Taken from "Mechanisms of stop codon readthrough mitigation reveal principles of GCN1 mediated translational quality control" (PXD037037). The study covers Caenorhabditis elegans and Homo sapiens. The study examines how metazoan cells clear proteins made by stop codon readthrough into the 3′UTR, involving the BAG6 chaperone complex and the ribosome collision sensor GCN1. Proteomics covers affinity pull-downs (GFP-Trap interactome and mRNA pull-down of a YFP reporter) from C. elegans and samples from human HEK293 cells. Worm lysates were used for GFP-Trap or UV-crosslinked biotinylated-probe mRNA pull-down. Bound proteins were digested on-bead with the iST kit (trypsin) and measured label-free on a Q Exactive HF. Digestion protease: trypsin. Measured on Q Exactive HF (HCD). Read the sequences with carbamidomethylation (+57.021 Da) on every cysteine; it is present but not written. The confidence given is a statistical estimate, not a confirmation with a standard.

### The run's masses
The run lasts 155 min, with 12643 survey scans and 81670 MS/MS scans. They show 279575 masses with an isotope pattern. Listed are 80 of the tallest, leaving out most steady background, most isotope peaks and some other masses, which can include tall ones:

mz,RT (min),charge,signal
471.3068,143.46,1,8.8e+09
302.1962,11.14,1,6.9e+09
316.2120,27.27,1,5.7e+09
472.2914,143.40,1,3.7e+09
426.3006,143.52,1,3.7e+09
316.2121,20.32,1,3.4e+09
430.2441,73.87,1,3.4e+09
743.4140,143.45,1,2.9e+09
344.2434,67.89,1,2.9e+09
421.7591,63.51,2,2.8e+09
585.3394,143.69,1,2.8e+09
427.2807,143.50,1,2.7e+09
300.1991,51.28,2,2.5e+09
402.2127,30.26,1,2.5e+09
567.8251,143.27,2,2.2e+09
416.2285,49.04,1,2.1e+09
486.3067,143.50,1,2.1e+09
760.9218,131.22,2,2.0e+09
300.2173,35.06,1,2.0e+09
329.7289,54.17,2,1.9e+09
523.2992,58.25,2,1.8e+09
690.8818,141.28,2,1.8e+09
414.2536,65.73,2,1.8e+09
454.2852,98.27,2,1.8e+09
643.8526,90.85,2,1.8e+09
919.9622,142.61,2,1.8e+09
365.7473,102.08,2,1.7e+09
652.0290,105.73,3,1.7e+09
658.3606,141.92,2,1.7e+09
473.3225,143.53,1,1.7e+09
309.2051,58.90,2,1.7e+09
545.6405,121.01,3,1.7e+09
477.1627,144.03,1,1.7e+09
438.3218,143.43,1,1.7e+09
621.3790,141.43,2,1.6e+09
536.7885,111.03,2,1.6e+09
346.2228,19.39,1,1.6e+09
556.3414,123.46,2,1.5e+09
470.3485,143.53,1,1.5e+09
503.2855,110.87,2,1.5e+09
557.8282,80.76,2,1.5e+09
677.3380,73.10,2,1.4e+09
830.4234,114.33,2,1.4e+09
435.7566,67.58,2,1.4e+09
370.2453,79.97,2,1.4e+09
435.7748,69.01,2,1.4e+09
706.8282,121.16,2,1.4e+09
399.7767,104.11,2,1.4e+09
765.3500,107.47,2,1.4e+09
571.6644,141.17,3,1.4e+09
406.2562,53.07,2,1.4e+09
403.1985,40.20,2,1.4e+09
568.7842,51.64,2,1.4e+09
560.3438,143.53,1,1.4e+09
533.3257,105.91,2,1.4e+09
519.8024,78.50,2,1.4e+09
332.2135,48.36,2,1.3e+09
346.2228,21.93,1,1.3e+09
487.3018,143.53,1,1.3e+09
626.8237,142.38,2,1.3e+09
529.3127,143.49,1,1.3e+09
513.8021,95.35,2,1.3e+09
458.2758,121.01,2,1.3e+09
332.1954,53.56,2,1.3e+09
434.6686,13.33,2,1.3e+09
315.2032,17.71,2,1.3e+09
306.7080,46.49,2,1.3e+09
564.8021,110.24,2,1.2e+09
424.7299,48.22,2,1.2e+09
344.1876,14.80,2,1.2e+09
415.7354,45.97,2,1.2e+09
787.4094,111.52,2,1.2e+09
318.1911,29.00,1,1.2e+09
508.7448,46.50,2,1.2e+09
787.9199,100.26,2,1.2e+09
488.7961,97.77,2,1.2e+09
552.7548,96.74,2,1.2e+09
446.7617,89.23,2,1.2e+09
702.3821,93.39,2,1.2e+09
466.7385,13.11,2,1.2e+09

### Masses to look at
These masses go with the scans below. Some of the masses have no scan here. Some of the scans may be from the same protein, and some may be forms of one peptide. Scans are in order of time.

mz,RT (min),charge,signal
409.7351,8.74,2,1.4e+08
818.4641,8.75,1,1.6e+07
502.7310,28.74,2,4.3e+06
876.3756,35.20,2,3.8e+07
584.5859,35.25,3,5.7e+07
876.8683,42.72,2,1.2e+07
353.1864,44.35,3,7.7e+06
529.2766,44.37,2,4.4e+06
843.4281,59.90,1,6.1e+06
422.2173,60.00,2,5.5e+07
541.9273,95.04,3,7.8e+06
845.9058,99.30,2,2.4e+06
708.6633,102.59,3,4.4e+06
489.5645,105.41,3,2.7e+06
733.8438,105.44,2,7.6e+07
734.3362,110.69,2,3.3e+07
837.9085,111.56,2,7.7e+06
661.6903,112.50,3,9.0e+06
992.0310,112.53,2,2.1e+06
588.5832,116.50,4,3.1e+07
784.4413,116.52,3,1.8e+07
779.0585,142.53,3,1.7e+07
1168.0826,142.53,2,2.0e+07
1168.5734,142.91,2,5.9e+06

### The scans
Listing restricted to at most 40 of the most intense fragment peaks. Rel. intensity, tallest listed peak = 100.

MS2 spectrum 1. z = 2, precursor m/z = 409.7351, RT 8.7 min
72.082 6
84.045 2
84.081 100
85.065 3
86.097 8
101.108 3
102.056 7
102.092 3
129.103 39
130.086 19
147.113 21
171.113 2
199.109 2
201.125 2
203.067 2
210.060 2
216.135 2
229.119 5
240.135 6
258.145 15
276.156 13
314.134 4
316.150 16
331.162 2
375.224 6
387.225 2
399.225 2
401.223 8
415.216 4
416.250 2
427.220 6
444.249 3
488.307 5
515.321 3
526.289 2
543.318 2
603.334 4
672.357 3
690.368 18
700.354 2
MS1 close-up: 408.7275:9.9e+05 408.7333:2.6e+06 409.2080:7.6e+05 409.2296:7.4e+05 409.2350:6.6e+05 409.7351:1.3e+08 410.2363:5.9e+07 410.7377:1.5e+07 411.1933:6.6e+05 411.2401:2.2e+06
Match: KSDLVEK [almost certain]
Protein: Vitellogenin-2 (vit-2, P05690) (or a close relative)
Fragment matches: 72.082 immonium V, 84.045 immonium E-H2O, 84.081 immonium K-NH3, 86.097 immonium L/I, 101.108 a1, 102.056 immonium E, 129.103 y1-H2O, 130.086 y1-NH3, 147.113 y1, 199.109 b2-NH3, 201.125 internal DL-CO, 203.067 internal SD, 216.135 b2, 229.119 internal DL, 258.145 y2-H2O, 276.156 y2, 314.134 b3-NH3, 316.150 internal SDL, 331.162 b3, 375.224 y3, 401.223 p-NH3++, 415.216 internal SDLV, 416.250 a4, 427.220 b4-NH3, 444.249 b4, 488.307 y4, 515.321 a5, 526.289 b5-NH3, 543.318 b5, 603.334 y5, 672.357 b6, 690.368 y6

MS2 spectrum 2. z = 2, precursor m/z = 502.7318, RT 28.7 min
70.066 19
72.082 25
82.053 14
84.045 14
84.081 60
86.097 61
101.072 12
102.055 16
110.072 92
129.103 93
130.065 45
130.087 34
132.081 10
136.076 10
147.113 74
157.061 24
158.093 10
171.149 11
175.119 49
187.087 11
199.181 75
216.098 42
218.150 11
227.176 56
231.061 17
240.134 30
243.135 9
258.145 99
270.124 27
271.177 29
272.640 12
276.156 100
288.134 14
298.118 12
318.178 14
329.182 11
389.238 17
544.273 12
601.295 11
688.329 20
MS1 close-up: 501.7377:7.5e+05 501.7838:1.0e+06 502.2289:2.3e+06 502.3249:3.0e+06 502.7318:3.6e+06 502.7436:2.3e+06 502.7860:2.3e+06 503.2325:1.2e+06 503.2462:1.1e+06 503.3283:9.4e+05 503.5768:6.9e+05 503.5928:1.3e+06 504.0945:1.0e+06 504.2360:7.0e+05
Match: EWSGPEGNK picked at isotope +1 [almost certain]
Protein: Glucosidase 2 subunit beta (CELE_ZK1307.8, G5EC87)
Fragment matches: 70.066 immonium P, 84.045 immonium E-H2O, 84.081 immonium K-NH3, 102.055 a1, 129.103 y1-H2O, 130.087 y1-NH3, 147.113 y1, 272.640 y5++, 288.134 a2, 298.118 b2-H2O, 318.178 y3, 544.273 y5, 601.295 y6, 688.329 y7

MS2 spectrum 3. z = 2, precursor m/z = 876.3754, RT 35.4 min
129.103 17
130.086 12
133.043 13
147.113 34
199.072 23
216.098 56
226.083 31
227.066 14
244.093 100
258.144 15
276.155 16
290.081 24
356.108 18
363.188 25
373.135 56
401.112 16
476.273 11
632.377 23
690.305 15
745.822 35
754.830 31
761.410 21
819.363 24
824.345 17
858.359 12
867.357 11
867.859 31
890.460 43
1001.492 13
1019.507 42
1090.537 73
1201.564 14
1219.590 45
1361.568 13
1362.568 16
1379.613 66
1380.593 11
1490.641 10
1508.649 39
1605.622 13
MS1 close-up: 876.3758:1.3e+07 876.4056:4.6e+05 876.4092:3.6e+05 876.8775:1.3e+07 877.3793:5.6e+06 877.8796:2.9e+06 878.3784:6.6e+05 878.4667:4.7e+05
Match: NEECEAEEERLSEK [almost certain]
Protein: Vitellogenin-2 (vit-2, P05690) (or a close relative)
Fragment matches: 129.103 y1-H2O, 130.086 y1-NH3, 133.043 immonium C(cam), 147.113 y1, 216.098 a2, 226.083 b2-H2O, 227.066 b2-NH3, 244.093 b2, 258.144 y2-H2O, 276.155 y2, 290.081 internal EC, 356.108 b3-NH3, 363.188 y3, 373.135 b3, 476.273 y4, 632.377 y5, 690.305 y11++, 745.822 y12-H2O++, 754.830 y12++, 761.410 y6, 819.363 y13++, 867.357 p-H2O++, 867.859 p-NH3++, 890.460 y7, 1001.492 y8-H2O, 1019.507 y8, 1090.537 y9, 1201.564 y10-H2O, 1219.590 y10, 1362.568 y11-NH3, 1379.613 y11, 1490.641 y12-H2O, 1508.649 y12, 1605.622 b13

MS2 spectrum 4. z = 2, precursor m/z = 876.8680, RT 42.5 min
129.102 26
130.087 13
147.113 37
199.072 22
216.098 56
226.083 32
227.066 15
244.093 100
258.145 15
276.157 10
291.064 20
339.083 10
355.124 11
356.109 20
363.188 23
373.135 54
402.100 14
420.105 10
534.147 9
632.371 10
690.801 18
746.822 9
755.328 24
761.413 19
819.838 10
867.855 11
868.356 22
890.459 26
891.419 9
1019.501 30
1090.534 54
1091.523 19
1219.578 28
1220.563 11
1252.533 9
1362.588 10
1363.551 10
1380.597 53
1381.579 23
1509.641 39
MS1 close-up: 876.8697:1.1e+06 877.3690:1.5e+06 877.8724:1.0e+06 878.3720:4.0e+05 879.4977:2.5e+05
Match: not identified

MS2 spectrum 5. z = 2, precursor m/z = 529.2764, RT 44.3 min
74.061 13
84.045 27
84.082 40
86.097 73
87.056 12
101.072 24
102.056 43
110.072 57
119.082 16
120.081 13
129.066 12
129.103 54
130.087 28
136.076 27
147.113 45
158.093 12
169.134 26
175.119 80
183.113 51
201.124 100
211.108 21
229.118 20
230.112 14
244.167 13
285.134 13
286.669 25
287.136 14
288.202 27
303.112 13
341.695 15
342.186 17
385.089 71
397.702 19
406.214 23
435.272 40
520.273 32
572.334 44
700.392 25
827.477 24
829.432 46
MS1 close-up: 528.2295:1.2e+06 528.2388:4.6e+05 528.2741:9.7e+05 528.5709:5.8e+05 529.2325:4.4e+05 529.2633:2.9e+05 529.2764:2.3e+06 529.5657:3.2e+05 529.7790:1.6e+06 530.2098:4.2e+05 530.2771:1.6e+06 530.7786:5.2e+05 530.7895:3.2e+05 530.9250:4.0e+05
Match: EVEQHFLR [almost certain]
Protein: SCP domain-containing protein (CELE_Y43F8C.5, Q9XWP2)
Fragment matches: 84.045 immonium E-H2O, 86.097 immonium L/I, 101.072 immonium Q, 102.056 a1, 110.072 immonium H, 120.081 immonium F, 158.093 y1-NH3, 175.119 y1, 201.124 a2, 211.108 b2-H2O, 229.118 b2, 285.134 internal HF, 286.669 y4++, 288.202 y2, 342.186 y5-NH3++, 406.214 y6-H2O++, 435.272 y3, 520.273 p-H2O++, 572.334 y4, 700.392 y5, 829.432 y6

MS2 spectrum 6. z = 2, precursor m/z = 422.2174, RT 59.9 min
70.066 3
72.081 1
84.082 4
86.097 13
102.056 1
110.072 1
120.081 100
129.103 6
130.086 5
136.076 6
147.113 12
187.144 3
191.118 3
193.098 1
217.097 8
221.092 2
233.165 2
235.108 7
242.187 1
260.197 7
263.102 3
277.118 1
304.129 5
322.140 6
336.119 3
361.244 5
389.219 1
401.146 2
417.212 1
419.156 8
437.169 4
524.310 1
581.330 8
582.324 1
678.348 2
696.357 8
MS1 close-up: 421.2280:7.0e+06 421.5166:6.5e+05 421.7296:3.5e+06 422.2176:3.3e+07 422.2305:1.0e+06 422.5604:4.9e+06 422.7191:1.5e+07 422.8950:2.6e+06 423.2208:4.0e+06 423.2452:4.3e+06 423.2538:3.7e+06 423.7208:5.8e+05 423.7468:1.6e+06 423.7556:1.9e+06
Match: FDGYTIK [almost certain]
Protein: Vitellogenin-2 (vit-2, P05690) (or a close relative)
Fragment matches: 84.082 immonium K-NH3, 86.097 immonium L/I, 120.081 immonium F, 129.103 y1-H2O, 130.086 y1-NH3, 136.076 immonium Y, 147.113 y1, 193.098 internal GY-CO, 221.092 internal GY, 235.108 a2, 242.187 y2-H2O, 260.197 y2, 263.102 b2, 304.129 internal GYT-H2O, 322.140 internal GYT, 336.119 internal DGY, 361.244 y3, 437.169 internal DGYT, 524.310 y4, 581.330 y5, 678.348 y6-H2O, 696.357 y6

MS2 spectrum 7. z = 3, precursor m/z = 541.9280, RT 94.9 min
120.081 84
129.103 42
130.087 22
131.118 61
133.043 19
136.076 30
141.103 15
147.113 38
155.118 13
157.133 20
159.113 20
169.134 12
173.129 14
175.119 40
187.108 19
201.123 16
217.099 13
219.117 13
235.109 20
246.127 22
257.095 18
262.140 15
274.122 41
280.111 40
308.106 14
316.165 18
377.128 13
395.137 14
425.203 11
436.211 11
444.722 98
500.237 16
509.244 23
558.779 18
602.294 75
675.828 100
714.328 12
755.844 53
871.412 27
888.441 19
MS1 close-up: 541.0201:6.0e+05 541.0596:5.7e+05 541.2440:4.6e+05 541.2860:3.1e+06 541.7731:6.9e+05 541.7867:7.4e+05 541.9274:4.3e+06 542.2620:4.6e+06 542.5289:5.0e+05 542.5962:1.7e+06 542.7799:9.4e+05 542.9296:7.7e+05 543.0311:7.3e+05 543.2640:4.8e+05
Match: no confident match

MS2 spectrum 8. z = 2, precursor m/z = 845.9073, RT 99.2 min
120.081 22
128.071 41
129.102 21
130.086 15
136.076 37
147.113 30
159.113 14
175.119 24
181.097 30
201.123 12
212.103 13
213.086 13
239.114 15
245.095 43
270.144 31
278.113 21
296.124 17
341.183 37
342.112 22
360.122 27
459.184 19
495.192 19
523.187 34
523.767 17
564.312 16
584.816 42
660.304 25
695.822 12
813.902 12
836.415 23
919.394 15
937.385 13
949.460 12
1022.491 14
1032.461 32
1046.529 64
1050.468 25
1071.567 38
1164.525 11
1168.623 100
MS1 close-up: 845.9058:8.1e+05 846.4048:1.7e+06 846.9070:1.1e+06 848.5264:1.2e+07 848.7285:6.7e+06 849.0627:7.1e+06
Match: M(+15.99)PDYPPEVQQLTEK [highly likely]
Protein: Glucosidase 2 subunit beta (CELE_ZK1307.8, G5EC87)
Fragment matches: 129.102 y1-H2O, 130.086 y1-NH3, 136.076 immonium Y, 147.113 y1, 181.097 b2-CH4SO, 245.095 b2, 296.124 b3-CH4SO, 342.112 b3-H2O, 360.122 b3, 495.192 a4, 523.187 b4, 584.816 y10++, 813.902 p-CH4SO++, 1071.567 y9, 1168.623 y10

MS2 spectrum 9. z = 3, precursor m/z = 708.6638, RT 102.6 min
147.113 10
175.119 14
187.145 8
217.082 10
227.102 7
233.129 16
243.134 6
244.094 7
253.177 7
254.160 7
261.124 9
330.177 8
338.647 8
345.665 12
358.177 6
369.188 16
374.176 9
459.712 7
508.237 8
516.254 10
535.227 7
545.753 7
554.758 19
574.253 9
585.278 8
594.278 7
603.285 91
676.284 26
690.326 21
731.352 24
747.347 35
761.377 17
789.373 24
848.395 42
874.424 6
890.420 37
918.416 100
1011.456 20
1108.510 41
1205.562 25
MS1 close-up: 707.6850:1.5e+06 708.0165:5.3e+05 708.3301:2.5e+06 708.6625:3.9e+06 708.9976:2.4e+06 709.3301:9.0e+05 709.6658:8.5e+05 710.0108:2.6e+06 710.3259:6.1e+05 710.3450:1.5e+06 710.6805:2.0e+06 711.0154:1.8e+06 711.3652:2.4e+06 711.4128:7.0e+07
Match: EFSHRICFSVEPVAECR picked at isotope +1 [less likely]
Protein: Vitellogenin-2 (vit-2, P05690) (or a close relative), if the peptide is right
Fragment matches: 175.119 y1, 535.227 y4, 574.253 b9-NH3++, 731.352 y6

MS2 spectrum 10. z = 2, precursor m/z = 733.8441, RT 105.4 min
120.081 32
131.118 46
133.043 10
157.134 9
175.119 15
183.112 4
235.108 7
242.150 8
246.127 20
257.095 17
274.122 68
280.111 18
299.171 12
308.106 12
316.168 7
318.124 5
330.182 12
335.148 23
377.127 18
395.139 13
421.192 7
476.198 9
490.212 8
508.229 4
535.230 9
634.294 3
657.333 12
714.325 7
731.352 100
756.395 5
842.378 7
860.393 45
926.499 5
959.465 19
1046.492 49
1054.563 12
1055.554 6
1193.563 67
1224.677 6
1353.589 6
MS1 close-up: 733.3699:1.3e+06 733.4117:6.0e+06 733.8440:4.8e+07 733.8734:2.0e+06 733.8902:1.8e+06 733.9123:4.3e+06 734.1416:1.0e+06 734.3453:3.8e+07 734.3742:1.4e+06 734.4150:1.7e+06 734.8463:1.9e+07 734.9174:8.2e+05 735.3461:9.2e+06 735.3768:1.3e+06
Match: ICFSVEPVAECR [almost certain]
Protein: Vitellogenin-2 (vit-2, P05690) (or a close relative)
Fragment matches: 120.081 immonium F, 133.043 immonium C(cam), 175.119 y1, 235.108 internal FS, 246.127 a2, 274.122 b2, 280.111 internal CF-CO, 308.106 internal CF, 318.124 y2-NH3, 335.148 y2, 377.127 internal CFS-H2O, 395.139 internal CFS, 421.192 b3, 490.212 b4-H2O, 508.229 b4, 535.230 y4, 634.294 y5, 714.325 y6-NH3, 731.352 y6, 842.378 y7-H2O, 860.393 y7, 959.465 y8, 1046.492 y9, 1193.563 y10, 1353.589 y11

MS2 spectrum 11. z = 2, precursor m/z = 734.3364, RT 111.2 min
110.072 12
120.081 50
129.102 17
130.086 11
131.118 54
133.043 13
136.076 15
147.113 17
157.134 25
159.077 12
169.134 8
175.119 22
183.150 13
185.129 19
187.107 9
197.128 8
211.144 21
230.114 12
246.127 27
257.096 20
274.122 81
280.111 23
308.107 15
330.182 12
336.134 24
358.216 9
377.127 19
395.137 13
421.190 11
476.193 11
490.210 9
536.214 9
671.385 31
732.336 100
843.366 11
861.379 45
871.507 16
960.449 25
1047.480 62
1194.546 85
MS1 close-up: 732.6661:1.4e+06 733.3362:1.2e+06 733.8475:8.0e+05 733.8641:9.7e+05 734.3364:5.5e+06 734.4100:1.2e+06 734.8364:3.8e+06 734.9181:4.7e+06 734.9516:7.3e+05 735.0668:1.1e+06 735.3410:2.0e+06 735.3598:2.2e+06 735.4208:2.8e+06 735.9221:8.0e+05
Match: no reliable match

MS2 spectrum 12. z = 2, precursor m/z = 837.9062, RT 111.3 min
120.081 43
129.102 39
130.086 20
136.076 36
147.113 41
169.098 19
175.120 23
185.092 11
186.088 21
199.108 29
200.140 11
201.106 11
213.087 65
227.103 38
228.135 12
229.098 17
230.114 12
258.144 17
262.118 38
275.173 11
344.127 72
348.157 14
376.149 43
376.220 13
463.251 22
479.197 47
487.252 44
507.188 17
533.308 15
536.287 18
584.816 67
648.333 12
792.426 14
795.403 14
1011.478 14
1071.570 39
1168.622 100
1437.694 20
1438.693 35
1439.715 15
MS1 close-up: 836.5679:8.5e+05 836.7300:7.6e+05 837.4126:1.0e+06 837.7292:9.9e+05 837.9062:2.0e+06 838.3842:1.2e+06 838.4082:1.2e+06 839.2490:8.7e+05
Compared with scan 8, the neutral mass is about 16.00 Da lighter. Shared peaks include that scan's y1, y9, y10 and y10++. Shifted by that mass: that scan's b2 to 229.098, b3 to 344.127, b4 to 507.188.
Match: MPDYPPEVQQLTEK [highly likely]
Protein: Glucosidase 2 subunit beta (CELE_ZK1307.8, G5EC87)
Fragment matches: 129.102 y1-H2O, 130.086 y1-NH3, 136.076 immonium Y, 147.113 y1, 201.106 a2, 229.098 b2, 258.144 y2-H2O, 344.127 b3, 376.149 internal PDY, 479.197 a4, 507.188 b4, 536.287 y9++, 584.816 y10++, 1071.570 y9, 1168.622 y10

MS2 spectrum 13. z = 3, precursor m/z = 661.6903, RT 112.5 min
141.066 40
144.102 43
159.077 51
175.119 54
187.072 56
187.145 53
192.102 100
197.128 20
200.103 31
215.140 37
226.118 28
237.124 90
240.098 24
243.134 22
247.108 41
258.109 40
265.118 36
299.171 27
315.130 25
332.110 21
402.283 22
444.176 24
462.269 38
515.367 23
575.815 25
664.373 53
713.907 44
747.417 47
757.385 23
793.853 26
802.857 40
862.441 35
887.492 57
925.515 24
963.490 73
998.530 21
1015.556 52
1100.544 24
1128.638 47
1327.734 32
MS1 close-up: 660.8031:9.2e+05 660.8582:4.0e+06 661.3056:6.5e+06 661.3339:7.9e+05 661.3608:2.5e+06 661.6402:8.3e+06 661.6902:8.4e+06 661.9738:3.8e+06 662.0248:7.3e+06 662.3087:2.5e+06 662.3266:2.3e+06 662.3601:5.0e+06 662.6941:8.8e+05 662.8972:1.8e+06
Match: GEQEIVAQLQNEEIRVK [almost certain]
Protein: Vitellogenin-2 (vit-2, P05690) (or a close relative)
Fragment matches: 159.077 a2, 187.072 b2, 299.171 internal VAQ, 315.130 b3, 402.283 y3, 444.176 b4, 515.367 y4, 664.373 y11++, 713.907 y12++, 887.492 y7, 998.530 y8-NH3, 1015.556 y8, 1128.638 y9, 1327.734 y11

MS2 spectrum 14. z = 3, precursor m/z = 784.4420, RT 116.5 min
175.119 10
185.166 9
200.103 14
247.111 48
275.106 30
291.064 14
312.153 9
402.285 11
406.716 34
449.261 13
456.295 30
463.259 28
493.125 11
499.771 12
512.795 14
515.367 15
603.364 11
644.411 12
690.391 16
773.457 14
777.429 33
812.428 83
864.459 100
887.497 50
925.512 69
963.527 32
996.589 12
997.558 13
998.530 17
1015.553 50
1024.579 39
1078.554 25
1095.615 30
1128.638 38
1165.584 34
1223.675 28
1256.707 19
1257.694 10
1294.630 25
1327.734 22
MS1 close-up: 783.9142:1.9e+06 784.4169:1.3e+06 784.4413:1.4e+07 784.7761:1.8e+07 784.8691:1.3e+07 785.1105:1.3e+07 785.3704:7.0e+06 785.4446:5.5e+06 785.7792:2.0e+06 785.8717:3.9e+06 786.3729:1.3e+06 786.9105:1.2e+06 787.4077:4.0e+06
Relative to scan 13, this peptide measures about 368.26 Da heavier. Shared peaks include scan 13's y3, y4, y7, y8, y9 and y11. Shifted by that mass: that scan's b4 to 812.428 (b7 here).
Match: VIRGEQEIVAQLQNEEIRVK [almost certain]
Protein: Vitellogenin-2 (vit-2, P05690) (or a close relative)
Fragment matches: 185.166 a2, 200.103 internal AQ, 402.285 y3, 406.716 b7++, 463.259 b8++, 499.771 y8-NH3++, 512.795 b9++, 515.367 y4, 644.411 y5, 773.457 y6, 812.428 b7, 887.497 y7, 925.512 b8, 963.527 y16++, 996.589 a9, 998.530 y8-NH3, 1015.553 y8, 1024.579 b9, 1095.615 b10, 1128.638 y9, 1223.675 b11, 1256.707 y10, 1327.734 y11

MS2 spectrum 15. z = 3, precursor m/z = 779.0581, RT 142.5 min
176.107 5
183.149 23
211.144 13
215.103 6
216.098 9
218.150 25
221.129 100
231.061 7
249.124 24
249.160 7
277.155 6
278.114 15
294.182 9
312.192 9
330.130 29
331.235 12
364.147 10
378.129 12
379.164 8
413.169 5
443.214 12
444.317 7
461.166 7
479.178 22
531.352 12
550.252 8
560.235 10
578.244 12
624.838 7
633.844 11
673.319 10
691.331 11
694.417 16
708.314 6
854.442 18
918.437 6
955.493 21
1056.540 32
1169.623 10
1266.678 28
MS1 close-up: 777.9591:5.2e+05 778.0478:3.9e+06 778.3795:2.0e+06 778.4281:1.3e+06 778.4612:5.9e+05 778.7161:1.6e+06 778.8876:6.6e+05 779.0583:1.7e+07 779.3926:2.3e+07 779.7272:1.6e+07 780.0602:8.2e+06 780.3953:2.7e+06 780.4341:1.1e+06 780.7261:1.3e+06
Match: TFDDVLYNTPLTTCYSLIAK [almost certain]
Protein: Vitellogenin-2 (vit-2, P05690) (or a close relative)
Fragment matches: 183.149 internal PL-CO, 211.144 internal PL, 215.103 internal DV, 216.098 internal NT, 218.150 y2, 221.129 a2, 231.061 internal DD, 249.124 b2, 249.160 internal LY-CO, 277.155 internal LY, 278.114 internal YN, 294.182 internal TPL-H2O, 312.192 internal TPL, 330.130 internal DDV, 331.235 y3, 364.147 b3, 378.129 internal FDD, 379.164 internal YNT, 443.214 internal DDVL, 444.317 y4, 461.166 b4-H2O, 479.178 b4, 531.352 y5, 550.252 a5, 560.235 b5-H2O, 578.244 b5, 624.838 y11-H2O++, 633.844 y11++, 673.319 b6-H2O, 691.331 b6, 694.417 y6, 854.442 y7, 955.493 y8, 1056.540 y9, 1169.623 y10, 1266.678 y11

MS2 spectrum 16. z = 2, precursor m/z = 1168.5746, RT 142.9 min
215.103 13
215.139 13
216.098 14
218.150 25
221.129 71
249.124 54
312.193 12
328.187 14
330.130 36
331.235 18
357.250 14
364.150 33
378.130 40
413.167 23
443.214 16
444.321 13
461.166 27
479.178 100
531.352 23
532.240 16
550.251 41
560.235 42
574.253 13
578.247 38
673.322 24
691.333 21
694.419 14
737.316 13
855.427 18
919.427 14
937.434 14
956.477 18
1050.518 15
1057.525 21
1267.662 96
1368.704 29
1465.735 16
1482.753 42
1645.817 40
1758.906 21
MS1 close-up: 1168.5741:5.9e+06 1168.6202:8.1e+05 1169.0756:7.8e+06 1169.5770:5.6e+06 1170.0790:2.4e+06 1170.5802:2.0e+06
Match: no peptide assigned

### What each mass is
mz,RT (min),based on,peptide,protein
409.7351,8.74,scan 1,KSDLVEK,vit-2 (or a close relative)
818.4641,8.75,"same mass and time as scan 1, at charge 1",KSDLVEK,vit-2 (or a close relative)
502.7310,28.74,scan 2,EWSGPEGNK picked at isotope +1,Glucosidase 2 subunit beta (G5EC87)
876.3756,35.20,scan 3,NEECEAEEERLSEK,vit-2 (or a close relative)
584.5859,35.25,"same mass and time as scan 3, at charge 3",NEECEAEEERLSEK,vit-2 (or a close relative)
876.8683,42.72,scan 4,unknown,-
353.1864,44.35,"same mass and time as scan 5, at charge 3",EVEQHFLR,SCP domain-containing protein (Q9XWP2)
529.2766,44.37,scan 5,EVEQHFLR,SCP domain-containing protein (Q9XWP2)
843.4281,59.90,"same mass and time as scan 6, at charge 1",FDGYTIK,vit-2 (or a close relative)
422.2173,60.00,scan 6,FDGYTIK,vit-2 (or a close relative)
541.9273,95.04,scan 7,unknown,-
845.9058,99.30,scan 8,M(+15.99)PDYPPEVQQLTEK,Glucosidase 2 subunit beta (G5EC87)
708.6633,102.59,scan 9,EFSHRICFSVEPVAECR picked at isotope +1 (only a guess),"vit-2 (or a close relative), if the peptide is right"
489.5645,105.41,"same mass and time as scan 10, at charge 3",ICFSVEPVAECR,vit-2 (or a close relative)
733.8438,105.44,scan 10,ICFSVEPVAECR,vit-2 (or a close relative)
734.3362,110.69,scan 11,unknown,-
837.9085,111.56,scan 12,MPDYPPEVQQLTEK,Glucosidase 2 subunit beta (G5EC87)
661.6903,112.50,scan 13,GEQEIVAQLQNEEIRVK,vit-2 (or a close relative)
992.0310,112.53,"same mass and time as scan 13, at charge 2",GEQEIVAQLQNEEIRVK,vit-2 (or a close relative)
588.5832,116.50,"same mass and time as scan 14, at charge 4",VIRGEQEIVAQLQNEEIRVK,vit-2 (or a close relative)
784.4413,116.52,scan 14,VIRGEQEIVAQLQNEEIRVK,vit-2 (or a close relative)
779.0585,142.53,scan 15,TFDDVLYNTPLTTCYSLIAK,vit-2 (or a close relative)
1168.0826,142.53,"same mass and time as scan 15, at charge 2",TFDDVLYNTPLTTCYSLIAK,vit-2 (or a close relative)
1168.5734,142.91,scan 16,unknown,-

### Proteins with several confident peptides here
- Scans 1, 3, 6, 10, 13, 14 and 15: 7 peptides of Vitellogenin-2 (vit-2, P05690). These scans cover residues 1319-1338, 1364-1383, 1418-1424, 1473-1486, 1527-1533 and 1543-1554 of its 1613 residues. Each could also come from a close relative. Scan 9 may belong here too.
- Scans 2, 8 and 12: 2 peptides of Glucosidase 2 subunit beta (CELE_ZK1307.8, G5EC87). These scans cover residues 339-352 and 434-442 of its 507 residues.